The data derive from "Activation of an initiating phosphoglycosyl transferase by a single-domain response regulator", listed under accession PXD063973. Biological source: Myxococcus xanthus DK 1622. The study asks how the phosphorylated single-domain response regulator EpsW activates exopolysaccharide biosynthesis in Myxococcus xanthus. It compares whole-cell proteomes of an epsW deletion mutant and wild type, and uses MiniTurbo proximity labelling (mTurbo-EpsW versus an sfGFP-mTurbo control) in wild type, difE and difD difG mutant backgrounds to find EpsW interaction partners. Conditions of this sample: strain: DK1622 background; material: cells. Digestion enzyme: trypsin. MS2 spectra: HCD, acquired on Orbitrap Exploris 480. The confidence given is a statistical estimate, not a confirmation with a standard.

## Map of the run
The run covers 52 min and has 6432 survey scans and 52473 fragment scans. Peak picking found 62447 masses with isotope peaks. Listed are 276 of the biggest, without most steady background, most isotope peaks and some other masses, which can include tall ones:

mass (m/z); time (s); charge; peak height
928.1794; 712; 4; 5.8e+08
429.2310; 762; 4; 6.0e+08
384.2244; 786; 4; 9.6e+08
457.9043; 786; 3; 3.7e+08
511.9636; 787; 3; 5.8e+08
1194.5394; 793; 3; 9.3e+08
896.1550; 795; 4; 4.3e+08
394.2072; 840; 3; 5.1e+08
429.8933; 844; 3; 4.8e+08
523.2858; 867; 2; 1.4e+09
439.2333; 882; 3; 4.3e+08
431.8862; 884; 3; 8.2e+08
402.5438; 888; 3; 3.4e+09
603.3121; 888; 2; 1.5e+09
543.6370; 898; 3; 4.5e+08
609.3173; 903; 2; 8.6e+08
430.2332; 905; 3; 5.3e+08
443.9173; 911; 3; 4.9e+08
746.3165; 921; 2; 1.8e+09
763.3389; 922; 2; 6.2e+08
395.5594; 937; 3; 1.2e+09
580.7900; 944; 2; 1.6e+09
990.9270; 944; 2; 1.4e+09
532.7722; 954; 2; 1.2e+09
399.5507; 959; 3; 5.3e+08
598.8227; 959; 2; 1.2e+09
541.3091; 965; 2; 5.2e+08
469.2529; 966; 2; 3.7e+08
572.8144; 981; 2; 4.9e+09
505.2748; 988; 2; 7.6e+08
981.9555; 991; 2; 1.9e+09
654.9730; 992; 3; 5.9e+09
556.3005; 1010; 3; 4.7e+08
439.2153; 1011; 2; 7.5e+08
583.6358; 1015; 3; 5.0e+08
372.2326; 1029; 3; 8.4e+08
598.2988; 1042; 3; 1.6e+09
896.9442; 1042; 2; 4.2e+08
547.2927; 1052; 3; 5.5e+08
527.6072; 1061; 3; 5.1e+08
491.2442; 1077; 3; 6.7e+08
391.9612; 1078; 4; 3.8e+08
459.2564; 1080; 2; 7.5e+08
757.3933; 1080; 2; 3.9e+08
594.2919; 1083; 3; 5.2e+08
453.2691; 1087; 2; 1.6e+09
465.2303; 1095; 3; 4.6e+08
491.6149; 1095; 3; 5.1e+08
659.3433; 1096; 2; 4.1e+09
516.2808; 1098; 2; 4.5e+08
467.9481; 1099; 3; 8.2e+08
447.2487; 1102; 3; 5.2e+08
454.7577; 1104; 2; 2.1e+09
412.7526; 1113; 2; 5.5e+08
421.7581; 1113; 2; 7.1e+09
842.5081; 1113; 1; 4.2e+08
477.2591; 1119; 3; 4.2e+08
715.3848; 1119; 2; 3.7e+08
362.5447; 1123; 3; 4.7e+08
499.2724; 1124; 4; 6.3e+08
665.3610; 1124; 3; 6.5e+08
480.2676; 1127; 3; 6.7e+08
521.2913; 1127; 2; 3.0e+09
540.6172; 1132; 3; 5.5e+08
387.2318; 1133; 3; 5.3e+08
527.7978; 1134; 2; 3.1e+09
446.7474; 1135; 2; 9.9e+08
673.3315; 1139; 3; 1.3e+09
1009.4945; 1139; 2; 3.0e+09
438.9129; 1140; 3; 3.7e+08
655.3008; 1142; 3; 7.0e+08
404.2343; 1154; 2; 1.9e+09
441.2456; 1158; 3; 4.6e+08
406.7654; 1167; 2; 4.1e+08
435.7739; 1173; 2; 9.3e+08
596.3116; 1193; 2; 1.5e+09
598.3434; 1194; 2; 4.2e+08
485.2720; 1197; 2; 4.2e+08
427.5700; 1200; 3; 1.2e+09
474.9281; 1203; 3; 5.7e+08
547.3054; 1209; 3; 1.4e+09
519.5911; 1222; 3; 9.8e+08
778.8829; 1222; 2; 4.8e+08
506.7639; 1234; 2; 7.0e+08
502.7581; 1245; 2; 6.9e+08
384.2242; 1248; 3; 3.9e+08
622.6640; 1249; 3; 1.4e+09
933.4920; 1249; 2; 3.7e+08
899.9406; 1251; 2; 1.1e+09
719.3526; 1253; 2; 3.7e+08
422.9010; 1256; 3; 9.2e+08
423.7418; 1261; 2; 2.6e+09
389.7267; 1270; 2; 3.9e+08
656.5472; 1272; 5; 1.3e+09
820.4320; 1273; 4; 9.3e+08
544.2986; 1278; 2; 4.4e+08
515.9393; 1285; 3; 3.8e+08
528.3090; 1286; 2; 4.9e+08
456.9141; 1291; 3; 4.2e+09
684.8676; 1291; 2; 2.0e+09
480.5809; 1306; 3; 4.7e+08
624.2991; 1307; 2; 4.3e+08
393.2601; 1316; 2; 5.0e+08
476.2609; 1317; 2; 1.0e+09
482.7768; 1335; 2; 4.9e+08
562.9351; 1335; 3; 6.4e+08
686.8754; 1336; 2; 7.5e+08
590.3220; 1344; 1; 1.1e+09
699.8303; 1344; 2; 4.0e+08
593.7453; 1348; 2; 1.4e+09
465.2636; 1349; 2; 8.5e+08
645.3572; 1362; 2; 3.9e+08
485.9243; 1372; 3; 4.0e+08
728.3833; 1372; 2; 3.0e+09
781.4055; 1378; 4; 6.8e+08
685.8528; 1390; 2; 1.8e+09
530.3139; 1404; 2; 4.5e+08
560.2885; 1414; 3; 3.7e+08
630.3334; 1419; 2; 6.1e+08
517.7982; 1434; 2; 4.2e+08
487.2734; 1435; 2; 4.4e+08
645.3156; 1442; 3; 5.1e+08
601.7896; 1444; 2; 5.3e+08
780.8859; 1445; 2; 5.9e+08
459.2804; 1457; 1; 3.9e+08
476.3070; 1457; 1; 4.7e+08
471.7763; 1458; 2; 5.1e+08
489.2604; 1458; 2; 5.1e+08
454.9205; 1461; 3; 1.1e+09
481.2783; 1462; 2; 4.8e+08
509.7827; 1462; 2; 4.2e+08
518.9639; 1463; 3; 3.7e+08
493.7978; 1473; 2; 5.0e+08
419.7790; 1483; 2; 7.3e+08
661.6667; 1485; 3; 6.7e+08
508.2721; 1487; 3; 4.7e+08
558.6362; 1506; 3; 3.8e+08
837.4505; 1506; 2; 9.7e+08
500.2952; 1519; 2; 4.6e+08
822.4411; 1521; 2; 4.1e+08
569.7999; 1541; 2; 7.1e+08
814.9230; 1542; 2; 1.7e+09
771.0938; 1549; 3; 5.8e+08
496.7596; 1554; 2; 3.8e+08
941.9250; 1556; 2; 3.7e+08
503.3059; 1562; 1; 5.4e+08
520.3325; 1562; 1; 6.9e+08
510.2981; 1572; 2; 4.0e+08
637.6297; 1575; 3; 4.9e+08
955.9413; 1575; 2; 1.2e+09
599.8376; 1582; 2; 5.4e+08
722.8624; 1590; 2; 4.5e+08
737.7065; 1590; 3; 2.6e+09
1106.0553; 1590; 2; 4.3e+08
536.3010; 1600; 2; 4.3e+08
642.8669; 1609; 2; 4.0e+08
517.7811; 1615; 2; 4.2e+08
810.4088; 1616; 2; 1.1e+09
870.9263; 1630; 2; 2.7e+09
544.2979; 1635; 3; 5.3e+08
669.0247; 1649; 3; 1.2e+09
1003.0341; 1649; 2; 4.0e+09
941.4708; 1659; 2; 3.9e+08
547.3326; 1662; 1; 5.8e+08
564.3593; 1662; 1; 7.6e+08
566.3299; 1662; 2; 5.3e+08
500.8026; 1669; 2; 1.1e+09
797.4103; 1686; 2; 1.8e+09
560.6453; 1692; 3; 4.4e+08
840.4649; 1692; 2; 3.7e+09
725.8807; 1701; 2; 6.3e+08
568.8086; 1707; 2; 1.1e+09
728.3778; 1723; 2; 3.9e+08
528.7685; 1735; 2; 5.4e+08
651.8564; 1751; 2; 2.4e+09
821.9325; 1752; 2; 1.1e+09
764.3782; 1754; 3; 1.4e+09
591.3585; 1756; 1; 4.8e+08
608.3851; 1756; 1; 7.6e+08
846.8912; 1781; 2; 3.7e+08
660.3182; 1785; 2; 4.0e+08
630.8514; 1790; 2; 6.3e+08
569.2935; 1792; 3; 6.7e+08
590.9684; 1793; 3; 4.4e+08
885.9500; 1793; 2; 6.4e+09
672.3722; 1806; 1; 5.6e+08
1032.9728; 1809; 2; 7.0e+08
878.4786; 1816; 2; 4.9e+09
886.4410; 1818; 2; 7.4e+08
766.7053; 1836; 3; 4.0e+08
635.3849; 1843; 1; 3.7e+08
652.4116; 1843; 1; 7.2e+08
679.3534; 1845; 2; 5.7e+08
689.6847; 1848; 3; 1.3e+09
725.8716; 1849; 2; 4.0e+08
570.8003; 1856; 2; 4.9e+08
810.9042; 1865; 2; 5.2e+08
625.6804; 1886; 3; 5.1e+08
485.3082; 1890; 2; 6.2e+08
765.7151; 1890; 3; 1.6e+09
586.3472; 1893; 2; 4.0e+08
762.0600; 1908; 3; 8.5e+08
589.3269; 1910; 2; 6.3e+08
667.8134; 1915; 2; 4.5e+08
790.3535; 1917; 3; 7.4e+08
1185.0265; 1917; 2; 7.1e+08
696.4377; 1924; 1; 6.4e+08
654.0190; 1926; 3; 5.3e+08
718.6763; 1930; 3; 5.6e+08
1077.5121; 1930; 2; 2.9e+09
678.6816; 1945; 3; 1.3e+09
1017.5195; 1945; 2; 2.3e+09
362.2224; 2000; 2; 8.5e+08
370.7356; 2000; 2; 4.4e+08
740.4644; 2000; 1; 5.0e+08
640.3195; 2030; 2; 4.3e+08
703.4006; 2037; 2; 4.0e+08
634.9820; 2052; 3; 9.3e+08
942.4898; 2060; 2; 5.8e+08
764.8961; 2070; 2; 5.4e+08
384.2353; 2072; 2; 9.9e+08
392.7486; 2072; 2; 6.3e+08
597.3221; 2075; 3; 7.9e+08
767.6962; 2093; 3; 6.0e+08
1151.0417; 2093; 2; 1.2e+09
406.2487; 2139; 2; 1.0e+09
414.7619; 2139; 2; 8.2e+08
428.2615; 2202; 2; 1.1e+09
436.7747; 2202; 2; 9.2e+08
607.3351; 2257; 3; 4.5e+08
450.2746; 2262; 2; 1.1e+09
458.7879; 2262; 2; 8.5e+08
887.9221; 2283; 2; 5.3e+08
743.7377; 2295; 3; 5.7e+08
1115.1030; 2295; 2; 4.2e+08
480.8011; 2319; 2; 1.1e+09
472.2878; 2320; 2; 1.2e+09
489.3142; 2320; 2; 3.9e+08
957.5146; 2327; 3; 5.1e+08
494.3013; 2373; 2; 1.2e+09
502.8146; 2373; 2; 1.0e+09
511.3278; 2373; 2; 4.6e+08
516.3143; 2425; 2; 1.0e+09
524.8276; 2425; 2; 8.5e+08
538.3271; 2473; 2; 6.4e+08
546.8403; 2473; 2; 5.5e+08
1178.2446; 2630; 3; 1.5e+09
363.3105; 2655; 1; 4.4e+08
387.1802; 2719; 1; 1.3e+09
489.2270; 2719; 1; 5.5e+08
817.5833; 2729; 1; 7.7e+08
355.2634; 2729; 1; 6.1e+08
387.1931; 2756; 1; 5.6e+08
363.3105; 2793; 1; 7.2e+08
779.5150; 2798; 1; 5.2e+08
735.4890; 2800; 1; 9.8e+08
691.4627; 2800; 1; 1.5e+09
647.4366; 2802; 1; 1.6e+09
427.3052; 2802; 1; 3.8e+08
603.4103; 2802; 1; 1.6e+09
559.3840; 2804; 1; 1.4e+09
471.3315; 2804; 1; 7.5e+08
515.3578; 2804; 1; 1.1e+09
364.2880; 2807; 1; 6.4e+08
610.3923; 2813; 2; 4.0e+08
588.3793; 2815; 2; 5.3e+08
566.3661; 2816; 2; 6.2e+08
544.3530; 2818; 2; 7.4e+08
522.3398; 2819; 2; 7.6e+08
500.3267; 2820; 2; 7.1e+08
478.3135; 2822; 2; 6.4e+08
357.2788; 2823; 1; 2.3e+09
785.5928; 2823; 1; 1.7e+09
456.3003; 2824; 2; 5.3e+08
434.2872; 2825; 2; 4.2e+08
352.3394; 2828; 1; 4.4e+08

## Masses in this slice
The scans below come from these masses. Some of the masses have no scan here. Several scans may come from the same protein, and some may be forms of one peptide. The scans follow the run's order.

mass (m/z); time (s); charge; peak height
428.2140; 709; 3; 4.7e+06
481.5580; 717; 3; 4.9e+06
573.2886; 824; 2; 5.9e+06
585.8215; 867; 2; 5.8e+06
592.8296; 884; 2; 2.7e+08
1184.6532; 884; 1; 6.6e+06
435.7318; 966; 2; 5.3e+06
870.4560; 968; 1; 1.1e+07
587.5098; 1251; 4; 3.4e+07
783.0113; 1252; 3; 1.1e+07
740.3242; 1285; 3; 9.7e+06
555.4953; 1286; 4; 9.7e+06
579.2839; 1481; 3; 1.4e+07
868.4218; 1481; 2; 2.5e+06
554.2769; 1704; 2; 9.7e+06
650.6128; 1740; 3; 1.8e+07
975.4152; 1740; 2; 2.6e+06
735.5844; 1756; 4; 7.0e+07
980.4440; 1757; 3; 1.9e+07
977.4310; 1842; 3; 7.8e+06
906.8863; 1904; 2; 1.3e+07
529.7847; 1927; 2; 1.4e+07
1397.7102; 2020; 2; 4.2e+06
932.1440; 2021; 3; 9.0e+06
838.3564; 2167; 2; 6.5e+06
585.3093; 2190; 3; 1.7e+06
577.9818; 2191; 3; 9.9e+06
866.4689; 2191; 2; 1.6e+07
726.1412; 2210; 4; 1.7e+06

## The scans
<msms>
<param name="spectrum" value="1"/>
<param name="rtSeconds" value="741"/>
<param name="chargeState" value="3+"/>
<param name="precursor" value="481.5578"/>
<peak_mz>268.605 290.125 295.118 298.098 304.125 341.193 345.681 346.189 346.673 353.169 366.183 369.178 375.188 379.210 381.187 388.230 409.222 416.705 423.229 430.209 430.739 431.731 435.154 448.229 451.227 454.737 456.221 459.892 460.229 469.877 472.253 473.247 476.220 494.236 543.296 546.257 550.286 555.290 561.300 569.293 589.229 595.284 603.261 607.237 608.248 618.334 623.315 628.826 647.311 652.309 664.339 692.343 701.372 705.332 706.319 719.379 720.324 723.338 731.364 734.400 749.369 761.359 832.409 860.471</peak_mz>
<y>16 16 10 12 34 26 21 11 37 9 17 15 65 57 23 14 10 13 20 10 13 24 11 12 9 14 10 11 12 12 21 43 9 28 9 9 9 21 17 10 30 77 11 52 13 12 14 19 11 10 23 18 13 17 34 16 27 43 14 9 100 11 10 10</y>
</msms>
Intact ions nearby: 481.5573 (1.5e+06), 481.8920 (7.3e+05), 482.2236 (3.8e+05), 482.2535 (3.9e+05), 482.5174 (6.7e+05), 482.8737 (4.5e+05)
Peak identities: 379.210: y3, 494.236: y4, 595.284: y5, 723.338: y6, 298.098: b2, 435.154: b3, 268.605: b4²⁺, 607.237: b5, 304.125: b5²⁺, 720.324: b6, 476.220: y4-H2O, 705.332: y6-H2O, 706.319: y6-NH3, 353.169: y6-H2O²⁺, 589.229: b5-H2O, 295.118: b5-H2O²⁺
Sequences that fit:
  C[Carbamidomethyl]HHTAIQTDGFR - 0.99
Source protein: Cold-shock protein CspA (cspA, Q1DBV4)

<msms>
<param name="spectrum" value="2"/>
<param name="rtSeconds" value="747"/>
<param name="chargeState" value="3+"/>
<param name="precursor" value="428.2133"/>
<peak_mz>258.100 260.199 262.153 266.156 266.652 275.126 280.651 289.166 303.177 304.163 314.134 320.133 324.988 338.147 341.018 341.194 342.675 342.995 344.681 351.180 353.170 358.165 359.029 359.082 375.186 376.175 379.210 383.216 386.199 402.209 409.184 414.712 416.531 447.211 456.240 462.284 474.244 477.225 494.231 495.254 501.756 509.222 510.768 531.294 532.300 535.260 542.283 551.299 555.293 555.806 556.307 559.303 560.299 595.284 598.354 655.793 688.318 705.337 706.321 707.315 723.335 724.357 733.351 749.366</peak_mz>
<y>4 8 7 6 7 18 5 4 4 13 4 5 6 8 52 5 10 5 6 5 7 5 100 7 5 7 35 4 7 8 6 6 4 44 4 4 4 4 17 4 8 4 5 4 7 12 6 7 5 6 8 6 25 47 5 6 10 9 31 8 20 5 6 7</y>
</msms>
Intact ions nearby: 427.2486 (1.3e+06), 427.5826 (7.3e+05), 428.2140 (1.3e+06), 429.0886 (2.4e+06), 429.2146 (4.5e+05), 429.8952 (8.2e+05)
Against scan 1, this peptide measures about 160.03 Da lighter. Recurring here: scan 1's y3, y4 and y5. Shifted by that mass: scan 1's b3 to 275.126 (b2 here), b5 to 447.211 (b4 here), b6 to 560.299 (b5 here).
Peak identities: 379.210: y3, 494.231: y4, 595.284: y5, 275.126: b2, 376.175: b3, 447.211: b4, 560.299: b5, 280.651: b5²⁺, 344.681: b6²⁺, 705.337: y6-H2O, 706.321: y6-NH3, 353.170: y6-H2O²⁺, 358.165: b3-H2O, 542.283: b5-H2O, 386.199: b7-H2O²⁺, 532.300: a5
Sequences that fit:
  HHTAIQTDGFR - 0.99
Source protein: Cold-shock protein CspA (cspA, Q1DBV4)

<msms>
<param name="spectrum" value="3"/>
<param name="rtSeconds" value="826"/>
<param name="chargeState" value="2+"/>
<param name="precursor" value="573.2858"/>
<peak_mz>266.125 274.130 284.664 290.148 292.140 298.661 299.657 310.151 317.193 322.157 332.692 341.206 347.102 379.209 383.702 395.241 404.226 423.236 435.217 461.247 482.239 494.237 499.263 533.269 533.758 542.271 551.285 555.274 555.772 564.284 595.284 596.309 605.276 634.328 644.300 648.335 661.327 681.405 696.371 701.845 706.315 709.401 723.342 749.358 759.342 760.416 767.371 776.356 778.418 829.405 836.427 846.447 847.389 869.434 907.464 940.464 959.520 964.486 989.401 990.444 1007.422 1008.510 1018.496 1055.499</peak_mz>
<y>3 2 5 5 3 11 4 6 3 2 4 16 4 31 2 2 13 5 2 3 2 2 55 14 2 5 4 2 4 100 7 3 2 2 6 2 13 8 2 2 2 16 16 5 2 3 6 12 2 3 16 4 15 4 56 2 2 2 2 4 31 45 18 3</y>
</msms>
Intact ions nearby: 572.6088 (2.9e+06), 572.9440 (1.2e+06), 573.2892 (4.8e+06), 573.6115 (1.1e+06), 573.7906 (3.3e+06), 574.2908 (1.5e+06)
Relative to scan 2, this peptide measures about 137.06 Da lighter. The peaks in common include that scan's y3, y4 and y5. Moved by the same mass: that scan's b4 to 310.151 (b3 here), b5 to 423.236 (b4 here).
Peak identities: 379.209: y3, 494.237: y4, 595.284: y5, 723.342: y6, 836.427: y7, 907.464: y8, 1008.510: y9, 310.151: b3, 423.236: b4, 767.371: b7, 706.315: y6-NH3, 292.140: b3-H2O, 634.328: b6-H2O, 749.358: b7-H2O, 395.241: a4, 564.284: p-H2O²⁺
Sequences that fit:
  HTAIQTDGFR - 0.99
Source protein: Cold-shock protein CspA (cspA, Q1DBV4)

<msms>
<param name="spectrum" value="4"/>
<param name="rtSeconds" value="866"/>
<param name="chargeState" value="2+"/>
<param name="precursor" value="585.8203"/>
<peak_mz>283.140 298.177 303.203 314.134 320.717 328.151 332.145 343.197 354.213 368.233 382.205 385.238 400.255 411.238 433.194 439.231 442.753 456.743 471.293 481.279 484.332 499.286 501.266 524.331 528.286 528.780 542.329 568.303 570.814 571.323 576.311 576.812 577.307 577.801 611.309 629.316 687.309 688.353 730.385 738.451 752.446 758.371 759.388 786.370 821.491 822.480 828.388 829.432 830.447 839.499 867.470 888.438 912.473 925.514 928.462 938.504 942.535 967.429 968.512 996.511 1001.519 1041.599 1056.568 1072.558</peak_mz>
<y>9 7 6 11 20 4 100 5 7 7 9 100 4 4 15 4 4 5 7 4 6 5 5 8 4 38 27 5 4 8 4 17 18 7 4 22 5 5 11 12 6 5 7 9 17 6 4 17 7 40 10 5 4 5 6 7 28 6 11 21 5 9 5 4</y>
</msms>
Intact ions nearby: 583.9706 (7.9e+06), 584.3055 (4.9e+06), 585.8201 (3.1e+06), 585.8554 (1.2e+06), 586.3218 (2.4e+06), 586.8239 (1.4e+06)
Peak identities: 332.145: y3, 433.194: y4, 629.316: y6, 400.255: b4, 471.293: b5, 542.329: b6, 738.451: b8, 839.499: b9, 314.134: y3-H2O, 611.309: y6-H2O, 821.491: b9-H2O, 822.480: b9-NH3, 576.812: p-H2O²⁺, 577.307: p-NH3²⁺, 298.177: int PVT, 328.151: int TPE, 343.197: int TVAA
Sequences that fit:
  AKTVAAPVTPES - 0.90
Source protein: Uncharacterized protein (MXAN_6302, Q1CYU6)

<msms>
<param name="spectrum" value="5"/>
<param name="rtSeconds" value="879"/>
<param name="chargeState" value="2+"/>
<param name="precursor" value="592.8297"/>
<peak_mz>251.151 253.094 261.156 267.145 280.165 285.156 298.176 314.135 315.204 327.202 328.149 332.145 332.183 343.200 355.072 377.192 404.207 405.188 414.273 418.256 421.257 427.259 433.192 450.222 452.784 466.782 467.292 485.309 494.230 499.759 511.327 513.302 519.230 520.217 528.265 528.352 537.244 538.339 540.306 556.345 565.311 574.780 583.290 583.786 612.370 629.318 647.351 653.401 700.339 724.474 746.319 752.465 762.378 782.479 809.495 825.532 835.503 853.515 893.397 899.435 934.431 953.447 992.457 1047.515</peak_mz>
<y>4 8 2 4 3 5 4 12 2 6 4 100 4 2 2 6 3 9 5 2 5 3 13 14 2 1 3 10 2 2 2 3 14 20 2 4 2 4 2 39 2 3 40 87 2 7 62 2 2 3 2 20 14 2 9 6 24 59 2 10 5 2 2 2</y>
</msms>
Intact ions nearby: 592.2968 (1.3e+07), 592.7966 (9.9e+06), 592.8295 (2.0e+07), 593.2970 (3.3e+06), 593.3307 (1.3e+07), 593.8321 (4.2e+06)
Against scan 4, the neutral mass is about 14.02 Da heavier. The peaks in common include that scan's y3, y4 and y6. Moved by the same mass: that scan's b4 to 414.273, b5 to 485.309, b6 to 556.345, b8 to 752.465, b9 to 853.515.
Peak identities: 332.145: y3, 433.192: y4, 629.318: y6, 700.339: y7, 315.204: b3, 414.273: b4, 485.309: b5, 556.345: b6, 653.401: b7, 327.202: b7²⁺, 752.465: b8, 853.515: b9, 427.259: b9²⁺, 540.306: b11²⁺, 314.135: y3-H2O, 298.176: b3-NH3, 467.292: b5-H2O, 538.339: b6-H2O, 835.503: b9-H2O, 418.256: b9-H2O²⁺, 466.782: b10-H2O²⁺, 528.352: a6, 724.474: a8, 328.149: int TPE, 343.200: int TVAA
Sequences that fit:
  AK[Methyl]TVAAPVTPES - 0.85
Source protein: Uncharacterized protein (MXAN_6302, Q1CYU6)

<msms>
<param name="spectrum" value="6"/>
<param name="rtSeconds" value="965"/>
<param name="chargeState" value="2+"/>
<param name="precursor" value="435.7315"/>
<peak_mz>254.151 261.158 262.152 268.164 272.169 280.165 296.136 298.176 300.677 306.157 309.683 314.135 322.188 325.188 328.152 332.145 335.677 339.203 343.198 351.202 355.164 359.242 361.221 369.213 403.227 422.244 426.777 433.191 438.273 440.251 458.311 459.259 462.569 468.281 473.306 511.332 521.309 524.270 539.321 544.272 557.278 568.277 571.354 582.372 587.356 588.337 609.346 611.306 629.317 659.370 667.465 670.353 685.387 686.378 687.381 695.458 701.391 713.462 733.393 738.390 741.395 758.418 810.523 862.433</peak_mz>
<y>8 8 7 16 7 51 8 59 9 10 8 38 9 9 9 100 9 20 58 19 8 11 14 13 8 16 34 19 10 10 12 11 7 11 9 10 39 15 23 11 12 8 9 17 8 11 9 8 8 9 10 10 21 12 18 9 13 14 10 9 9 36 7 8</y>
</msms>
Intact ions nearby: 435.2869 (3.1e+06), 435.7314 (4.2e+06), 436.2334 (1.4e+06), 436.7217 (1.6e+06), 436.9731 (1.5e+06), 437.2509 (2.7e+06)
Relative to scan 4, the neutral mass is about 300.18 Da lighter. The peaks in common include scan 4's y3, y4 and y6. Moved by the same mass: scan 4's b8 to 438.273 (b5 here), b9 to 539.321 (b6 here).
Peak identities: 332.145: y3, 433.191: y4, 629.317: y6, 339.203: b4, 438.273: b5, 539.321: b6, 314.135: y3-H2O, 611.306: y6-H2O, 521.309: b6-H2O, 268.164: int APV, 280.165: int PVT-H2O, 298.176: int PVT, 328.152: int TPE, 369.213: int APVT, 524.270: int PVTPE
Sequences that fit:
  VAAPVTPES - 0.95
Source protein: Uncharacterized protein (MXAN_6302, Q1CYU6)

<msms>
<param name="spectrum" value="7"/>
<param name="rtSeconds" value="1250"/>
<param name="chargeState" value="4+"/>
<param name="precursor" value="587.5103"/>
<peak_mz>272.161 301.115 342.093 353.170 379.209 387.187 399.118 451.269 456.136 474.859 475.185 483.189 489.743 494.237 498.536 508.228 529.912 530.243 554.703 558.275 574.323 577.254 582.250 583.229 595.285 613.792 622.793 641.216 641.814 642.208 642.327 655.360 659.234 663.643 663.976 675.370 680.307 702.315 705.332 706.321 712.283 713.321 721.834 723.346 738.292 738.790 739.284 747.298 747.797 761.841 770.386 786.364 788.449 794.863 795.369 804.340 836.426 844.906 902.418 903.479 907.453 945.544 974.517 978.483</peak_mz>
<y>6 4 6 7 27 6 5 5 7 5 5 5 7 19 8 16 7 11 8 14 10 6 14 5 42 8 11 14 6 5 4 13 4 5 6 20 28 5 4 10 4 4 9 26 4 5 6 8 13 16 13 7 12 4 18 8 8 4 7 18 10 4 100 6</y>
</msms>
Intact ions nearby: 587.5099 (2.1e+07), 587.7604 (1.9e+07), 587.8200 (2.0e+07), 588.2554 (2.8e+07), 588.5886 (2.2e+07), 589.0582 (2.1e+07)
Against scan 1, the neutral mass is about 904.36 Da heavier. Recurring here: that scan's y3, y4, y5 and y6.
Peak identities: 379.209: y3, 494.237: y4, 595.285: y5, 723.346: y6, 836.426: y7, 907.453: y8, 641.814: y11²⁺, 721.834: y12²⁺, 795.369: y13²⁺, 844.906: y14²⁺, 902.418: y15²⁺, 663.643: y18³⁺, 659.234: b7, 705.332: y6-H2O, 706.321: y6-NH3, 353.170: y6-H2O²⁺, 713.321: y12-NH3²⁺, 786.364: y13-H2O²⁺, 342.093: b3-NH3, 399.118: b4-NH3, 456.136: b5-NH3, 641.216: b7-H2O, 642.208: b7-NH3, 712.283: b13-NH3²⁺, 747.298: b14-H2O²⁺, 747.797: b14-NH3²⁺, 804.340: b15-NH3²⁺, 301.115: int DGGA, 663.976: y18³⁺ iso1
Sequences that fit:
  QDDGGADVFC[Carbamidomethyl]HHTAIQTDGFR - 0.99
Source protein: Cold-shock protein CspA (cspA, Q1DBV4)

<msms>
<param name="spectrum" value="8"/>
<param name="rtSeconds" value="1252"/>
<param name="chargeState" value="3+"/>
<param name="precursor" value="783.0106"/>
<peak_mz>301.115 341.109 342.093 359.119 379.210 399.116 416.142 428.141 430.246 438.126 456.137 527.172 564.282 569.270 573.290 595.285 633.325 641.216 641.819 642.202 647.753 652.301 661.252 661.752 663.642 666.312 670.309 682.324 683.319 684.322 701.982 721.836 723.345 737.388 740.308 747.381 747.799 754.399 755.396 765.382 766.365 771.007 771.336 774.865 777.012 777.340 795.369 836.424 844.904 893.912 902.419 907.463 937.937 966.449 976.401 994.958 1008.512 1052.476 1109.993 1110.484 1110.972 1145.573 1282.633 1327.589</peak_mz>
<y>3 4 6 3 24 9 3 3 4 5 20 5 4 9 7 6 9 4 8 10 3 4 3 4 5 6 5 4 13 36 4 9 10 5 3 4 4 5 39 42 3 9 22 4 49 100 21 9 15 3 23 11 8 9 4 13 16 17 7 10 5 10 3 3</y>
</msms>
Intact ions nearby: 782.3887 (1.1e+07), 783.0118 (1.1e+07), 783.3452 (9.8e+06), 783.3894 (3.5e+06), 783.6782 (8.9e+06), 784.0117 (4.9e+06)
The same neutral mass as scan 7, in a different charge state and at about the same time. Recurring here: scan 7's y7, y8, y11²⁺, y12²⁺, y13²⁺, y14²⁺, y15²⁺ and y18³⁺.
Peak identities: 379.210: y3, 595.285: y5, 723.345: y6, 836.424: y7, 907.463: y8, 1008.512: y9, 1145.573: y10, 573.290: y10²⁺, 1282.633: y11, 641.819: y11²⁺, 721.836: y12²⁺, 795.369: y13²⁺, 844.904: y14²⁺, 902.419: y15²⁺, 937.937: y16²⁺, 966.449: y17²⁺, 994.958: y18²⁺, 663.642: y18³⁺, 1052.476: y19²⁺, 701.982: y19³⁺, 1109.993: y20²⁺, 359.119: b3, 416.142: b4, 564.282: y10-H2O²⁺, 893.912: y15-NH3²⁺, 341.109: b3-H2O, 342.093: b3-NH3, 399.116: b4-NH3, 456.137: b5-NH3, 527.172: b6-NH3, 641.216: b7-H2O, 642.202: b7-NH3, 661.252: b12-H2O²⁺, 661.752: b12-NH3²⁺, 976.401: b18-NH3²⁺, 777.012: p-H2O³⁺, 777.340: p-NH3³⁺, 301.115: int DGGA
Sequences that fit:
  QDDGGADVFC[Carbamidomethyl]HHTAIQTDGFR - 0.99
Source protein: Cold-shock protein CspA (cspA, Q1DBV4)

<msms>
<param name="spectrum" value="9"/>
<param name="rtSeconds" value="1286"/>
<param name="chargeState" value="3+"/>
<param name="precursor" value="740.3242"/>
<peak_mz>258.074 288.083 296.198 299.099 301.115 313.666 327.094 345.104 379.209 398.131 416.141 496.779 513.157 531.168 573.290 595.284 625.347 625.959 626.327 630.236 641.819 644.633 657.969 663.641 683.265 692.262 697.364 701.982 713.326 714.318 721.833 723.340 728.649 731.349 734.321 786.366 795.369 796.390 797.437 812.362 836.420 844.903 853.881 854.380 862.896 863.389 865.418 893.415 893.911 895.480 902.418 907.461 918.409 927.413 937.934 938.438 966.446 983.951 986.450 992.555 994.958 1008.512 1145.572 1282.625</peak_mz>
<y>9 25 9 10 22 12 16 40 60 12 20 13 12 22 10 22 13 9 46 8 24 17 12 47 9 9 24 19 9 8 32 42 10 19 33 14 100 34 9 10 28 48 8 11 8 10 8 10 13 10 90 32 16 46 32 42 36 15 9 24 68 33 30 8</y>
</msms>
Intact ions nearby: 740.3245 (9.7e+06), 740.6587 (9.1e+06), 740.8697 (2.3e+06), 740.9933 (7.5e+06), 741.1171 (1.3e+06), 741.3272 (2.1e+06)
Against scan 8, this peptide measures about 128.06 Da lighter. The peaks in common include scan 8's y13²⁺, y14²⁺, y15²⁺, y16²⁺, y17²⁺, y18²⁺, y18³⁺ and y19³⁺. Moved by the same mass: scan 8's b4 to 288.083 (b3 here).
Peak identities: 379.209: y3, 595.284: y5, 723.340: y6, 836.420: y7, 907.461: y8, 1008.512: y9, 1145.572: y10, 573.290: y10²⁺, 1282.625: y11, 641.819: y11²⁺, 721.833: y12²⁺, 795.369: y13²⁺, 844.903: y14²⁺, 902.418: y15²⁺, 937.934: y16²⁺, 966.446: y17²⁺, 644.633: y17³⁺, 994.958: y18²⁺, 663.641: y18³⁺, 701.982: y19³⁺, 288.083: b3, 345.104: b4, 416.141: b5, 531.168: b6, 630.236: b7, 713.326: y12-NH3²⁺, 786.366: y13-H2O²⁺, 893.415: y15-H2O²⁺, 893.911: y15-NH3²⁺, 986.450: y18-NH3²⁺, 327.094: b4-H2O, 398.131: b5-H2O, 513.157: b6-H2O, 683.265: b13-H2O²⁺, 734.321: p-H2O³⁺, 301.115: int DGGA, 938.438: y16²⁺ iso1
Sequences that fit:
  DDGGADVFC[Carbamidomethyl]HHTAIQTDGFR - 0.99
Source protein: Cold-shock protein CspA (cspA, Q1DBV4)

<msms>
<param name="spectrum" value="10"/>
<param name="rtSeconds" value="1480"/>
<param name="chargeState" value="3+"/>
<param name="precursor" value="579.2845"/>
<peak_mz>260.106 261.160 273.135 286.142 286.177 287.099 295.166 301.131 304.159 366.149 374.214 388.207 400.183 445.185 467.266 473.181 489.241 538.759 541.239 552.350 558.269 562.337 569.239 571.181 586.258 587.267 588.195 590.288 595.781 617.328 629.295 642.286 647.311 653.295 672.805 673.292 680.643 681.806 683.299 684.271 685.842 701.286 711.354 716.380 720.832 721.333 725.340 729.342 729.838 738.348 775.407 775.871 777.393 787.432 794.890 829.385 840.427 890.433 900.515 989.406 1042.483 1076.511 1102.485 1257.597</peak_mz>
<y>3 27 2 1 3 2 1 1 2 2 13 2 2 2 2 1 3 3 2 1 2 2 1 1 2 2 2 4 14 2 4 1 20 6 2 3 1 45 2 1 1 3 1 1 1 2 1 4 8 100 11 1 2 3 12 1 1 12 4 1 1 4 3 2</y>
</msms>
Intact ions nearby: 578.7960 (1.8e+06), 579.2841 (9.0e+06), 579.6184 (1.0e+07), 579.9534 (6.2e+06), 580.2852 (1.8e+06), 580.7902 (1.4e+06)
Peak identities: 374.214: y3, 489.241: y4, 590.288: y5, 647.311: y6, 775.407: y7, 388.207: y7²⁺, 890.433: y8, 1076.511: y9, 538.759: y9²⁺, 595.781: y10²⁺, 653.295: y11²⁺, 681.806: y12²⁺, 738.348: y13²⁺, 794.890: y14²⁺, 261.160: b2, 629.295: y6-H2O, 587.267: y10-NH3²⁺, 673.292: y12-NH3²⁺, 729.342: y13-H2O²⁺, 729.838: y13-NH3²⁺, 829.385: b7-NH3, 273.135: int NW-CO, 286.142: int LGD, 287.099: int GDN, 301.131: int NW, 400.183: int LGDN, 473.181: int GDNW
Sequences that fit:
  FLLGDNWDKGTDAQR - 0.99
Source protein: Toluene tolerance protein (MXAN_6518, Q1CY82)

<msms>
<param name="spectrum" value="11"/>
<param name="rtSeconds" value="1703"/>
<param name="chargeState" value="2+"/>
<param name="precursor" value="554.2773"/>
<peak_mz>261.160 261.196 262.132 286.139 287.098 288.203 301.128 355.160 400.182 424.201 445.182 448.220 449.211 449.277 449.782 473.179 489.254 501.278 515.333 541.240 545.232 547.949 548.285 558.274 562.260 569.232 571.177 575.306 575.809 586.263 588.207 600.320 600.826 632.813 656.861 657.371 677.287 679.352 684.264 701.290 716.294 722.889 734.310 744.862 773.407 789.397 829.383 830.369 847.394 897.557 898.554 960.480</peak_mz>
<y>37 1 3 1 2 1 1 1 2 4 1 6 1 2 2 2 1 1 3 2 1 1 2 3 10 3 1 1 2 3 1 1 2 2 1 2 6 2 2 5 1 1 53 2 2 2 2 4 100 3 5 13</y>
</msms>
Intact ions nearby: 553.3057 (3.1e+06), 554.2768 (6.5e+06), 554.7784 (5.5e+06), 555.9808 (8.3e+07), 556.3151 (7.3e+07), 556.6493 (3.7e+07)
Against scan 10, the neutral mass is about 628.29 Da lighter. Shared peaks include scan 10's b2. Moved by the same mass, divided by the ion's charge: scan 10's y9 to 448.220 (y3 here), y13²⁺ to 424.201 (y7²⁺ here).
Peak identities: 448.220: y3, 562.260: y4, 677.287: y5, 734.310: y6, 847.394: y7, 424.201: y7²⁺, 960.480: y8, 261.160: b2, 545.232: y4-NH3, 716.294: y6-H2O, 830.369: y7-NH3, 829.383: b7-NH3, 286.139: int LGD, 287.098: int GDN, 301.128: int NW, 400.182: int LGDN, 473.179: int GDNW
Sequences that fit:
  FLLGDNWDK - 0.99
Source protein: Toluene tolerance protein (MXAN_6518, Q1CY82)

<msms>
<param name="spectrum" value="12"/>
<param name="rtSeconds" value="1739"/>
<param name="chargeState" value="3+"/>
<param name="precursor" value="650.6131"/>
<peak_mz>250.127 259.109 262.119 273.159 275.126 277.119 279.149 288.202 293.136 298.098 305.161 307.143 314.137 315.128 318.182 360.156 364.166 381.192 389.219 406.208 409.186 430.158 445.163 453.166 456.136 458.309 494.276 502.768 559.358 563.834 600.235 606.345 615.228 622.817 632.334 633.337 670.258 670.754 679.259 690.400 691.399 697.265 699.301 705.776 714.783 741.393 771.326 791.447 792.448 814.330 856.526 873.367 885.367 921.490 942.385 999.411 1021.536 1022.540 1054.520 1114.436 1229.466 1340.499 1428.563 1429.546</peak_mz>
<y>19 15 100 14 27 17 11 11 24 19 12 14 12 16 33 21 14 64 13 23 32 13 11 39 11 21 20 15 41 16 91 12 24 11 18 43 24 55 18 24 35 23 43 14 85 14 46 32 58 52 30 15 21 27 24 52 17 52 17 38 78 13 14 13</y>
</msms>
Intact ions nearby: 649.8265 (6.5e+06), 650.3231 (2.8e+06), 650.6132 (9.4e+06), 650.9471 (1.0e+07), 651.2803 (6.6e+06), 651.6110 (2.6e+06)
Peak identities: 293.136: y2, 453.166: y3, 600.235: y4, 699.301: y5, 814.330: y6, 885.367: y7, 942.385: y8, 999.411: y9, 1114.436: y10, 1229.466: y11, 679.259: y12²⁺, 1428.563: y13, 714.783: y13²⁺, 771.326: y14²⁺, 873.367: y16²⁺, 262.119: b3, 409.186: b4, 275.126: y2-H2O, 1340.499: y12-NH3, 670.258: y12-H2O²⁺, 670.754: y12-NH3²⁺, 705.776: y13-H2O²⁺, 381.192: a4, 298.098: int C[Carbamidomethyl]H, 315.128: int AQD, 318.182: int GFI, 389.219: int GFIA, 430.158: int AQDD, 445.163: int FC[Carbamidomethyl]H
Sequences that fit:
  GFGFIAQDDGGADVFC[Carbamidomethyl]HH - 0.99
Source protein: Cold-shock protein CspA (cspA, Q1DBV4)

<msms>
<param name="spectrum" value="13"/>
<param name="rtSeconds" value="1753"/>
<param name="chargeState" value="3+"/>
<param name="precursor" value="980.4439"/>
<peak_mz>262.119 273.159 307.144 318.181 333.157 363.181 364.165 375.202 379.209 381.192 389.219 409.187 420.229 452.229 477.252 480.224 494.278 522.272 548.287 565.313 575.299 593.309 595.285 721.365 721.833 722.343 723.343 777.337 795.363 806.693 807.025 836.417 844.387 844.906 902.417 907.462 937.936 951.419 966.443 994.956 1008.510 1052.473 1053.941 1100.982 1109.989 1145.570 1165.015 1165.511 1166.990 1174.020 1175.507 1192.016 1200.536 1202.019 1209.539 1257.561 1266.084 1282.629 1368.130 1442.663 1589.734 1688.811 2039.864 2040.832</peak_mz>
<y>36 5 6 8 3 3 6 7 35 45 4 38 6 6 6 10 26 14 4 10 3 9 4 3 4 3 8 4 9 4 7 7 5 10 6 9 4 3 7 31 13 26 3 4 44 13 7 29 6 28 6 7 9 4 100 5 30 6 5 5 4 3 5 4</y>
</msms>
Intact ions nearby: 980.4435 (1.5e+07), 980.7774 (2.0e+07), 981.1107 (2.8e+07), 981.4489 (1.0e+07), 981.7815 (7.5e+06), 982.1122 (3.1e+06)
Against scan 7, the neutral mass is about 592.30 Da heavier. The peaks in common include scan 7's y5, y6, y7, y8, y12²⁺, y13²⁺, y14²⁺ and y15²⁺.
Peak identities: 379.209: y3, 595.285: y5, 723.343: y6, 836.417: y7, 907.462: y8, 1008.510: y9, 1145.570: y10, 1282.629: y11, 1442.663: y12, 721.833: y12²⁺, 1589.734: y13, 795.363: y13²⁺, 1688.811: y14, 844.906: y14²⁺, 902.417: y15²⁺, 937.936: y16²⁺, 966.443: y17²⁺, 994.956: y18²⁺, 1109.989: y20²⁺, 1174.020: y21²⁺, 1209.539: y22²⁺, 1266.084: y23²⁺, 1368.130: y25²⁺, 262.119: b3, 409.187: b4, 522.272: b5, 593.309: b6, 721.365: b7, 951.419: b9, 1100.982: y20-H2O²⁺, 1165.015: y21-H2O²⁺, 1165.511: y21-NH3²⁺, 1200.536: y22-H2O²⁺, 1257.561: y23-NH3²⁺, 575.299: b6-H2O, 381.192: a4, 494.278: a5, 565.313: a6, 318.181: int GFI, 389.219: int GFIA
Sequences that fit:
  GFGFIAQDDGGADVFC[Carbamidomethyl]HHTAIQTDGFR - 0.99
Source protein: Cold-shock protein CspA (cspA, Q1DBV4)

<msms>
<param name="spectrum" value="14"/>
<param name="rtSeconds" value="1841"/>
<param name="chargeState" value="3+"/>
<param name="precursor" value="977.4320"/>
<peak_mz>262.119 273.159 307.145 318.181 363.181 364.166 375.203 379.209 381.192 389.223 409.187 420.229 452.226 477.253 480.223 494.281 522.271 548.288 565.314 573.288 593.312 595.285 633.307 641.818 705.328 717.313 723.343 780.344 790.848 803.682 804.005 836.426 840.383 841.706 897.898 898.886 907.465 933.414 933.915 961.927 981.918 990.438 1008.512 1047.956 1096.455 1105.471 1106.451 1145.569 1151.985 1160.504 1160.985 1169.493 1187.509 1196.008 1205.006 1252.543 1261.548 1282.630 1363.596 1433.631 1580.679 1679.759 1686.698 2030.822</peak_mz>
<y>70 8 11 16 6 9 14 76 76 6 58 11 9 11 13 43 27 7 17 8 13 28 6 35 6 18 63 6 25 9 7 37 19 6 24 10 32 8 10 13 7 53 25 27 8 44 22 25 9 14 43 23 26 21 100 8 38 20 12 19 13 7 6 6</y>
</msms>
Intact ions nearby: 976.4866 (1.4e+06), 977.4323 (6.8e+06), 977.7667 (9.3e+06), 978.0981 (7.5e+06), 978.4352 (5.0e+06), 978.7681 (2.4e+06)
Relative to scan 13, the neutral mass is about 9.04 Da lighter. Shared peaks include that scan's y3, y5, y6, y7, y8, y9, y10 and y11. Moved by the same mass, divided by the ion's charge: scan 13's y12 to 1433.631, y12²⁺ to 717.313, y13 to 1580.679, y13²⁺ to 790.848, y14 to 1679.759.
Peak identities: 379.209: y3, 595.285: y5, 723.343: y6, 836.426: y7, 907.465: y8, 1008.512: y9, 1145.569: y10, 573.288: y10²⁺, 1282.630: y11, 641.818: y11²⁺, 1433.631: y12, 717.313: y12²⁺, 1580.679: y13, 790.848: y13²⁺, 1679.759: y14, 840.383: y14²⁺, 897.898: y15²⁺, 933.414: y16²⁺, 961.927: y17²⁺, 990.438: y18²⁺, 1047.956: y19²⁺, 1105.471: y20²⁺, 1169.493: y21²⁺, 1205.006: y22²⁺, 1261.548: y23²⁺, 1363.596: y25²⁺, 262.119: b3, 409.187: b4, 522.271: b5, 593.312: b6, 705.328: y6-H2O, 633.307: y11-NH3²⁺, 981.918: y18-NH3²⁺, 1096.455: y20-H2O²⁺, 1160.985: y21-NH3²⁺, 1196.008: y22-H2O²⁺, 1252.543: y23-H2O²⁺, 381.192: a4, 565.314: a6, 318.181: int GFI, 933.915: y16²⁺ iso1
Sequences that fit:
  GFGFIAQDDGGADVFC[Trioxidation]HHTAIQTDGFR - 0.90
Source protein: Cold-shock protein CspA (cspA, Q1DBV4)

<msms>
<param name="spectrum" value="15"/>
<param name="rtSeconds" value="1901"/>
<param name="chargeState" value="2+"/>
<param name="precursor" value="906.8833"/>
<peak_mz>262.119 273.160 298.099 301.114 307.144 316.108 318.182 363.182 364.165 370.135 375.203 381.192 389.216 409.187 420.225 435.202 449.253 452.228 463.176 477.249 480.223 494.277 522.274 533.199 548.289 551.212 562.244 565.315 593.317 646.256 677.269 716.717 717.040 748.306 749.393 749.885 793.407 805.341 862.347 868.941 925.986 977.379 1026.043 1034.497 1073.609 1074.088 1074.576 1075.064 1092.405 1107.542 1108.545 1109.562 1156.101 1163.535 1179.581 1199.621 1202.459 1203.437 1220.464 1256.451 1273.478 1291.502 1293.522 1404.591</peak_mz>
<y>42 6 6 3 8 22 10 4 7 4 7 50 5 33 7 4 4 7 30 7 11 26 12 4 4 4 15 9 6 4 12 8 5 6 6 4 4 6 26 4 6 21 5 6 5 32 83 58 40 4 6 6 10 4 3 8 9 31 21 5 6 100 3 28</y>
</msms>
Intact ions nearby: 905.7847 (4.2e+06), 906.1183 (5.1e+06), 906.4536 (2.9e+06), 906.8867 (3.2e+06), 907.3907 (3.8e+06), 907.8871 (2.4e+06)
Compared with scan 12, this peptide measures about 137.07 Da lighter. Recurring here: that scan's b3 and b4. Moved by the same mass: that scan's y3 to 316.108 (y2 here), y4 to 463.176 (y3 here), y5 to 562.244 (y4 here), y6 to 677.269 (y5 here), y7 to 748.306 (y6 here).
Peak identities: 316.108: y2, 463.176: y3, 562.244: y4, 677.269: y5, 748.306: y6, 862.347: y8, 977.379: y9, 1092.405: y10, 1220.464: y11, 1291.502: y12, 646.256: y12²⁺, 1404.591: y13, 262.119: b3, 409.187: b4, 522.274: b5, 298.099: y2-H2O, 1202.459: y11-H2O, 1203.437: y11-NH3, 381.192: a4, 494.277: a5, 301.114: int DGGA, 318.182: int GFI, 389.216: int GFIA
Sequences that fit:
  GFGFIAQDDGGADVFC[Carbamidomethyl]H - 0.99
Source protein: Cold-shock protein CspA (cspA, Q1DBV4)

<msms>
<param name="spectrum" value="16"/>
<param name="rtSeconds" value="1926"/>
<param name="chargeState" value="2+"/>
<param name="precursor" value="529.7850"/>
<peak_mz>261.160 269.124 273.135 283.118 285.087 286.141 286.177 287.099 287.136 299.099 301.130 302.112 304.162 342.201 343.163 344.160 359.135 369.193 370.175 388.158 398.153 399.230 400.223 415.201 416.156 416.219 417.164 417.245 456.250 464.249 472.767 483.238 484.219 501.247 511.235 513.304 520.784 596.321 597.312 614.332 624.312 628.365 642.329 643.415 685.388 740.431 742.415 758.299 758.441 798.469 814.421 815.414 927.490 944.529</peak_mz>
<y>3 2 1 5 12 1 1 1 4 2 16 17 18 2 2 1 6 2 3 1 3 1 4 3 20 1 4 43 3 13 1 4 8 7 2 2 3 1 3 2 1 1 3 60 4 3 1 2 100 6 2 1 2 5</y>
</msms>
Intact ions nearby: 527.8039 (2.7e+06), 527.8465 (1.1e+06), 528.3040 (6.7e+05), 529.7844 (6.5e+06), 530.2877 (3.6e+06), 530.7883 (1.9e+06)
Peak identities: 304.162: y2, 417.245: y3, 643.415: y5, 758.441: y6, 944.529: y7, 472.767: y7²⁺, 301.130: b3, 416.156: b4, 642.329: b6, 287.136: y2-NH3, 399.230: y3-H2O, 400.223: y3-NH3, 513.304: y4-NH3, 740.431: y6-H2O, 927.490: y7-NH3, 464.249: y7-NH3²⁺, 283.118: b3-H2O, 511.235: b5-H2O, 624.312: b6-H2O, 273.135: a3, 614.332: a6, 520.784: p-H2O²⁺, 302.112: int WD, 342.201: int DLL, 359.135: int GWD, 415.201: int WDL
Sequences that fit:
  GGWDLLLER - 0.99
Source protein: Toluene tolerance protein (MXAN_6518, Q1CY82)

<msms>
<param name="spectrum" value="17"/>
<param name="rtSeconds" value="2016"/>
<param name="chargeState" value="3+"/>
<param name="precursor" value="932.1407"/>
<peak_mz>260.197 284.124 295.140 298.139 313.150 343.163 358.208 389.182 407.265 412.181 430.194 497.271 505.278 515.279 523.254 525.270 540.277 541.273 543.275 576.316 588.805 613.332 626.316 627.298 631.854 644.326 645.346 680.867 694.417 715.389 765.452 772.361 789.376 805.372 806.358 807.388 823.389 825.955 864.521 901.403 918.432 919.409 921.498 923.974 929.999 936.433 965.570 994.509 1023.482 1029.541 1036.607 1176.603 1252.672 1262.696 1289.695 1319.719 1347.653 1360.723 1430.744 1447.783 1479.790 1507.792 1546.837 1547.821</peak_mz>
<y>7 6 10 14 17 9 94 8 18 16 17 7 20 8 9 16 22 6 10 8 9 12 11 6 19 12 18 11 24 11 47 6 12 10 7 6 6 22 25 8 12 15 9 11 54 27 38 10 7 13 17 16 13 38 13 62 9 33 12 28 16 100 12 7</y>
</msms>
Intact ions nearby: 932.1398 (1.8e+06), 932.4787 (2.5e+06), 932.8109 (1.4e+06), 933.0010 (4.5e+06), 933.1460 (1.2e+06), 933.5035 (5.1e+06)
Peak identities: 260.197: y2, 407.265: y3, 694.417: y6, 765.452: y7, 864.521: y8, 965.570: y9, 1036.607: y10, 1262.696: y12, 631.854: y12²⁺, 1319.719: y13, 1447.783: y14, 1546.837: y15, 929.999: y18²⁺, 994.509: y19²⁺, 343.163: b3, 430.194: b4, 543.275: b5, 644.326: b6, 807.388: b7, 936.433: b8, 1347.653: b12, 1430.744: y14-NH3, 715.389: y14-H2O²⁺, 921.498: y18-NH3²⁺, 412.181: b4-H2O, 525.270: b5-H2O, 626.316: b6-H2O, 627.298: b6-NH3, 789.376: b7-H2O, 918.432: b8-H2O, 919.409: b8-NH3, 284.124: int GPE, 295.140: int PSQ-H2O, 298.139: int PEA, 313.150: int PSQ, 540.277: int PSQVQ
Sequences that fit:
  NLDSITYEPSQVQGPEATVASTVFIK - 0.99
Source protein: Toluene tolerance protein (MXAN_6518, Q1CY82)
Probably co-isolated: VDRIEPYGVFLAFPGGK (2+), giving 358.208: y4, 505.278: y5, 576.316: y6, 613.332: b5, 1029.541: b9, 1176.603: b10, 1252.672: y12, 1289.695: b11, 1360.723: b12, 1507.792: b13

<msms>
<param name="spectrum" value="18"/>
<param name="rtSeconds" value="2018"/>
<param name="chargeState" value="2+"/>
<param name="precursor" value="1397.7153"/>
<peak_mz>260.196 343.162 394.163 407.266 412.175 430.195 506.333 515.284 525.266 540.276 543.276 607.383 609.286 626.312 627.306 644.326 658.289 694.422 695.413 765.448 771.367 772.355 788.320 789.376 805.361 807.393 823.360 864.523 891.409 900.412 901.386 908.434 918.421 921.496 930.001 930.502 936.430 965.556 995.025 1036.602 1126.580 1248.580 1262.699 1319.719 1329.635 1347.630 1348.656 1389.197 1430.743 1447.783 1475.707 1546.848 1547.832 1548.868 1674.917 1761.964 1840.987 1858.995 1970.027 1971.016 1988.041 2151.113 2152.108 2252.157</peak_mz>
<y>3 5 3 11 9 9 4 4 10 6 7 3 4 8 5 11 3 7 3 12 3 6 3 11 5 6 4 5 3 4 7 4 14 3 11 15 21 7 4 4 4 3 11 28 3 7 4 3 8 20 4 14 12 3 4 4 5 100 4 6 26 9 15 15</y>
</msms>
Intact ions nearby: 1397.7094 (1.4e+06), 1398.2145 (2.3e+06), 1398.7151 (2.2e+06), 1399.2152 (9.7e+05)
The same neutral mass as scan 17, at another charge and at about the same time. Recurring here: scan 17's y8, y9, y10, y12, y13, y14, y15 and y18²⁺.
Peak identities: 260.196: y2, 407.266: y3, 506.333: y4, 607.383: y5, 694.422: y6, 765.448: y7, 864.523: y8, 965.556: y9, 1036.602: y10, 1262.699: y12, 1319.719: y13, 1447.783: y14, 1546.848: y15, 1674.917: y16, 1761.964: y17, 1858.995: y18, 930.001: y18²⁺, 1988.041: y19, 2151.113: y20, 2252.157: y21, 1126.580: y21²⁺, 343.162: b3, 430.195: b4, 543.276: b5, 644.326: b6, 807.393: b7, 936.430: b8, 1248.580: b11, 1347.630: b12, 1475.707: b13, 1430.743: y14-NH3, 1840.987: y18-H2O, 921.496: y18-NH3²⁺, 1970.027: y19-H2O, 1971.016: y19-NH3, 525.266: b5-H2O, 626.312: b6-H2O, 627.306: b6-NH3, 789.376: b7-H2O, 918.421: b8-H2O, 1329.635: b12-H2O, 515.284: a5, 908.434: a8, 1389.197: p-NH3²⁺, 394.163: int TYE, 540.276: int PSQVQ, 930.502: y18²⁺ iso1, 2152.108: y20 iso1
Sequences that fit:
  NLDSITYEPSQVQGPEATVASTVFIK - 0.99
Source protein: Toluene tolerance protein (MXAN_6518, Q1CY82)

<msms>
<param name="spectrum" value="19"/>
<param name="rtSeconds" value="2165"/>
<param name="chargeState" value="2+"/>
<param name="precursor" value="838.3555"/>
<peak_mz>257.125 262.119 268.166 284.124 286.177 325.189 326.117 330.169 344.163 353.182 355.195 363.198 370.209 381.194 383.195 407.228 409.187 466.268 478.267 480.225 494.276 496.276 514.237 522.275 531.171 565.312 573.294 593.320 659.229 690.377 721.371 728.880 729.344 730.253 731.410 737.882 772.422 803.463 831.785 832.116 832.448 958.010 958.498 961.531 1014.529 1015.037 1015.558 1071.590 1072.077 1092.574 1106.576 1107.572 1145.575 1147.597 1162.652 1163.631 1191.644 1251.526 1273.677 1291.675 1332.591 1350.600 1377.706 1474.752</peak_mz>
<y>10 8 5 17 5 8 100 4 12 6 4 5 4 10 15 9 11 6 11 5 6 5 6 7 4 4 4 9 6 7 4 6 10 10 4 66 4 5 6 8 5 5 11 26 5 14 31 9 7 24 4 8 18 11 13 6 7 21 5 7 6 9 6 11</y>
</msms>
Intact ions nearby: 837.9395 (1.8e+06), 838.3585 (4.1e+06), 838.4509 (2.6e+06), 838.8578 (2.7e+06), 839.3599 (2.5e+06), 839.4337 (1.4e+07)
Against scan 15, the neutral mass is about 137.06 Da lighter. The peaks in common include that scan's b3, b4 and b5. Moved by the same mass: scan 15's y3 to 326.117 (y2 here).
Peak identities: 326.117: y2, 262.119: b3, 409.187: b4, 522.275: b5, 721.371: b7, 1251.526: b13, 1350.600: b14, 1332.591: b14-H2O, 381.194: a4, 494.276: a5
Sequences that fit:
  GFGFIAQDDGGADVFC[Carbamidomethyl] - 0.90
Source protein: Cold-shock protein CspA (cspA, Q1DBV4)

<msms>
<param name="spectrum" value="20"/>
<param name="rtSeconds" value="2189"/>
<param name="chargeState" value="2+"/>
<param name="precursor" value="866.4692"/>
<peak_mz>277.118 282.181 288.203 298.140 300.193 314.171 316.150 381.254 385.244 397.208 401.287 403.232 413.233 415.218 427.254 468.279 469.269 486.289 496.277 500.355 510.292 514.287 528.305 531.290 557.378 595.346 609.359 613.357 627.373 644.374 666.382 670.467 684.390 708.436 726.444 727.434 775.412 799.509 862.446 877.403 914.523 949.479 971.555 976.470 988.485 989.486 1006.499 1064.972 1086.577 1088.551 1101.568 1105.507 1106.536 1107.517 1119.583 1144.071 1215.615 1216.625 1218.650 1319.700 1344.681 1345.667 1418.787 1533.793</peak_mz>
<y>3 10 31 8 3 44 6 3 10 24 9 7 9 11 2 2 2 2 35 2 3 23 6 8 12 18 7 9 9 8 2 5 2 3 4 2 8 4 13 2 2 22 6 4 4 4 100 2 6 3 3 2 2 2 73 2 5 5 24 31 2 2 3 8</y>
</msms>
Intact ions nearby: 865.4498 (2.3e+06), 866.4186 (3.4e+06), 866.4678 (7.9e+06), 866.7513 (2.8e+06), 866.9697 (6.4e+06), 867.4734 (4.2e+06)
Peak identities: 288.203: y2, 403.232: y3, 531.290: y4, 644.374: y5, 775.412: y6, 862.446: y7, 949.479: y8, 1006.499: y9, 1119.583: y10, 1218.650: y11, 1319.700: y12, 1533.793: y14, 314.171: b3, 514.287: b5, 613.357: b6, 726.444: b7, 988.485: y9-H2O, 1101.568: y10-H2O, 496.277: b5-H2O, 595.346: b6-H2O, 708.436: b7-H2O, 486.289: a5, 282.181: int VTV-H2O, 298.140: int DVT-H2O, 300.193: int VTV, 316.150: int DVT, 415.218: int VDVT, 989.486: y9-H2O iso1
Sequences that fit:
  VVDVTVLGSSMLQDIR - 0.99
Source protein: Toluene tolerance protein (MXAN_6518, Q1CY82)

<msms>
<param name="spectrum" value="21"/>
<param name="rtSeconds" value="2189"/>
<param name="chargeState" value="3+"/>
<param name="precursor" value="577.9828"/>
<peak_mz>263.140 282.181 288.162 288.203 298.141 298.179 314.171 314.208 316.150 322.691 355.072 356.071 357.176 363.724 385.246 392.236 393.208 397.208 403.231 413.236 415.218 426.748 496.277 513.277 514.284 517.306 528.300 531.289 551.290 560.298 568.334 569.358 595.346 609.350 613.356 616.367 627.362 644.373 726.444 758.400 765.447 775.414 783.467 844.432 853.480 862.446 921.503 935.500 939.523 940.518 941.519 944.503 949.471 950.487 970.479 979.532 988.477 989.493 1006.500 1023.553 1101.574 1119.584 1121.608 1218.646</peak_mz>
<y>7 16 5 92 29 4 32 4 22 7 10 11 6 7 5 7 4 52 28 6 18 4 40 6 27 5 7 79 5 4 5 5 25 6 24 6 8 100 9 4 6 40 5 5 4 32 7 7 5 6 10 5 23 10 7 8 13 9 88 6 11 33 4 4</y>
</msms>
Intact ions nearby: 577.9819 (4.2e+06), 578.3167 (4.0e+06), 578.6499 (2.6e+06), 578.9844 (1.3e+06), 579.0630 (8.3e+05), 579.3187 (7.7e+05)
Same neutral mass as scan 20, in a different charge state and at about the same time. The peaks in common include that scan's y4, y5, y6, y7, y8, y9, y10 and y11.
Peak identities: 288.203: y2, 403.231: y3, 531.289: y4, 644.373: y5, 322.691: y5²⁺, 775.414: y6, 862.446: y7, 949.471: y8, 1006.500: y9, 1119.584: y10, 560.298: y10²⁺, 1218.646: y11, 314.171: b3, 413.236: b4, 514.284: b5, 613.356: b6, 726.444: b7, 783.467: b8, 513.277: y4-H2O, 844.432: y7-H2O, 1101.574: y10-H2O, 551.290: y10-H2O²⁺, 496.277: b5-H2O, 595.346: b6-H2O, 765.447: b8-H2O, 939.523: b10-H2O, 385.246: a4, 298.141: int DVT-H2O, 314.208: int TVL, 316.150: int DVT, 357.176: int LQD, 415.218: int VDVT, 940.518: b10-H2O iso1
Sequences that fit:
  VVDVTVLGSSMLQDIR - 0.99
Source protein: Toluene tolerance protein (MXAN_6518, Q1CY82)

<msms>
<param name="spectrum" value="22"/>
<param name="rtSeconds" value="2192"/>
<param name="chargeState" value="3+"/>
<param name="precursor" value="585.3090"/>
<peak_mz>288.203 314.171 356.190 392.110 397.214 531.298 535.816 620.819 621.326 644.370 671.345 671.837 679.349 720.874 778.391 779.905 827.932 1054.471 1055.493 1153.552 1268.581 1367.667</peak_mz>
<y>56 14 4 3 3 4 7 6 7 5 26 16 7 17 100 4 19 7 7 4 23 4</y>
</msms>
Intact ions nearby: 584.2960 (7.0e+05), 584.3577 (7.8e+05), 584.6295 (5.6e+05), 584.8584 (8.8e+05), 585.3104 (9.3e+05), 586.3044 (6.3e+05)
Peak identities: nothing assigned
Sequences that fit: unknown

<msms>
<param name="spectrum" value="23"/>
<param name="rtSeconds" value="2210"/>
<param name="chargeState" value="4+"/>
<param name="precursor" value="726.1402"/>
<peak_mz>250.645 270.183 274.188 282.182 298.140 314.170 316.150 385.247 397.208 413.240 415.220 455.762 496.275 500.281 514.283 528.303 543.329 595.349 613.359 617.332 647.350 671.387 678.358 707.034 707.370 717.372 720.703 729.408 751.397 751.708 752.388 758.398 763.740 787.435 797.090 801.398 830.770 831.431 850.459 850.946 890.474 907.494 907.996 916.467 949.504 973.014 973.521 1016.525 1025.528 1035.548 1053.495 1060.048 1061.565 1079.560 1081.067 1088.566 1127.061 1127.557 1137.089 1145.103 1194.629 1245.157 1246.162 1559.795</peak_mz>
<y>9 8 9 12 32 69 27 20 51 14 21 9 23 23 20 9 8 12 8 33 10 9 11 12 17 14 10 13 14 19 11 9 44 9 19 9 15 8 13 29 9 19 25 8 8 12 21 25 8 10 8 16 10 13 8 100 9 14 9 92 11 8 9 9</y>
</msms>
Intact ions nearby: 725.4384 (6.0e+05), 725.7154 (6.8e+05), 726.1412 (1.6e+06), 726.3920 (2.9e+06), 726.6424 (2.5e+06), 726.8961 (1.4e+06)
Relative to scan 21, this peptide measures about 1169.61 Da heavier. Recurring here: scan 21's b3, b4, b5 and b6. Moved by the same mass, divided by the ion's charge: scan 21's y5²⁺ to 907.494 (y15²⁺ here), y10²⁺ to 1145.103 (y20²⁺ here).
Peak identities: 617.332: y5, 729.408: y12²⁺, 850.946: y14²⁺, 907.494: y15²⁺, 973.014: y16²⁺, 1016.525: y17²⁺, 1060.048: y18²⁺, 707.034: y18³⁺, 1145.103: y20²⁺, 763.740: y20³⁺, 1194.629: y21²⁺, 1245.157: y22²⁺, 314.170: b3, 413.240: b4, 514.283: b5, 613.359: b6, 1088.566: b11, 528.303: y9-H2O²⁺, 1079.560: y19-H2O²⁺, 496.275: b5-H2O, 595.349: b6-H2O, 385.247: a4, 270.183: int VLG, 298.140: int DVT-H2O, 316.150: int DVT, 415.220: int VDVT, 707.370: y18³⁺ iso1, 907.996: y15²⁺ iso1, 973.521: y16²⁺ iso1
Sequences that fit:
  VVDVTVLGSSMLQDIRDTQVKPLMEK - 0.90
Source protein: Toluene tolerance protein (MXAN_6518, Q1CY82)

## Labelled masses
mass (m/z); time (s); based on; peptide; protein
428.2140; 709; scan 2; HHTAIQTDGFR; cspA
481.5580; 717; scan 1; C[Carbamidomethyl]HHTAIQTDGFR; cspA
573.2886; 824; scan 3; HTAIQTDGFR; cspA
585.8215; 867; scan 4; AKTVAAPVTPES; Uncharacterized protein (Q1CYU6)
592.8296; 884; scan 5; AK[Methyl]TVAAPVTPES; Uncharacterized protein (Q1CYU6)
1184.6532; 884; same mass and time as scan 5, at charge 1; AK[Methyl]TVAAPVTPES; Uncharacterized protein (Q1CYU6)
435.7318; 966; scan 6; VAAPVTPES; Uncharacterized protein (Q1CYU6)
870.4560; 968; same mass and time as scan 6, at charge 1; VAAPVTPES; Uncharacterized protein (Q1CYU6)
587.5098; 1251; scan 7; QDDGGADVFC[Carbamidomethyl]HHTAIQTDGFR; cspA
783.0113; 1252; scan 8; QDDGGADVFC[Carbamidomethyl]HHTAIQTDGFR; cspA
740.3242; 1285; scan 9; DDGGADVFC[Carbamidomethyl]HHTAIQTDGFR; cspA
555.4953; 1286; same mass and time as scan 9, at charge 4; DDGGADVFC[Carbamidomethyl]HHTAIQTDGFR; cspA
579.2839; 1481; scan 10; FLLGDNWDKGTDAQR; Toluene tolerance protein (Q1CY82)
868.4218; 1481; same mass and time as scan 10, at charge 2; FLLGDNWDKGTDAQR; Toluene tolerance protein (Q1CY82)
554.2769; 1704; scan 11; FLLGDNWDK; Toluene tolerance protein (Q1CY82)
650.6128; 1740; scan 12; GFGFIAQDDGGADVFC[Carbamidomethyl]HH; cspA
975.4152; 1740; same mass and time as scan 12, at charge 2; GFGFIAQDDGGADVFC[Carbamidomethyl]HH; cspA
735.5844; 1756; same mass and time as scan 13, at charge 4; GFGFIAQDDGGADVFC[Carbamidomethyl]HHTAIQTDGFR; cspA
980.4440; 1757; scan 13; GFGFIAQDDGGADVFC[Carbamidomethyl]HHTAIQTDGFR; cspA
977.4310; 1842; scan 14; GFGFIAQDDGGADVFC[Trioxidation]HHTAIQTDGFR; cspA
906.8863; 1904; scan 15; GFGFIAQDDGGADVFC[Carbamidomethyl]H; cspA
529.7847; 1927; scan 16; GGWDLLLER; Toluene tolerance protein (Q1CY82)
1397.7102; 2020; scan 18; NLDSITYEPSQVQGPEATVASTVFIK; Toluene tolerance protein (Q1CY82)
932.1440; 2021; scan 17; NLDSITYEPSQVQGPEATVASTVFIK; Toluene tolerance protein (Q1CY82)
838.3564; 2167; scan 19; GFGFIAQDDGGADVFC[Carbamidomethyl]; cspA
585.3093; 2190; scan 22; unknown; -
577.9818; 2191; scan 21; VVDVTVLGSSMLQDIR; Toluene tolerance protein (Q1CY82)
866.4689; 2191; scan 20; VVDVTVLGSSMLQDIR; Toluene tolerance protein (Q1CY82)
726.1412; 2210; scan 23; VVDVTVLGSSMLQDIRDTQVKPLMEK; Toluene tolerance protein (Q1CY82)

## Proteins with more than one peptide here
- Scans 1, 2, 3, 7, 8, 9, 12, 13, 14, 15 and 19: 9 peptides of Cold-shock protein CspA (cspA, Q1DBV4). These scans cover residues 14-40 of its 68 residues.
- Scans 4, 5 and 6: 2 peptides of Uncharacterized protein (MXAN_6302, Q1CYU6). These scans cover residues 120-131 of its 131 residues.
- Scans 10, 11, 16, 17, 18, 20, 21 and 23: 6 peptides of Toluene tolerance protein (MXAN_6518, Q1CY82). These scans cover residues 59-73, 98-123 and 146-180 of its 191 residues.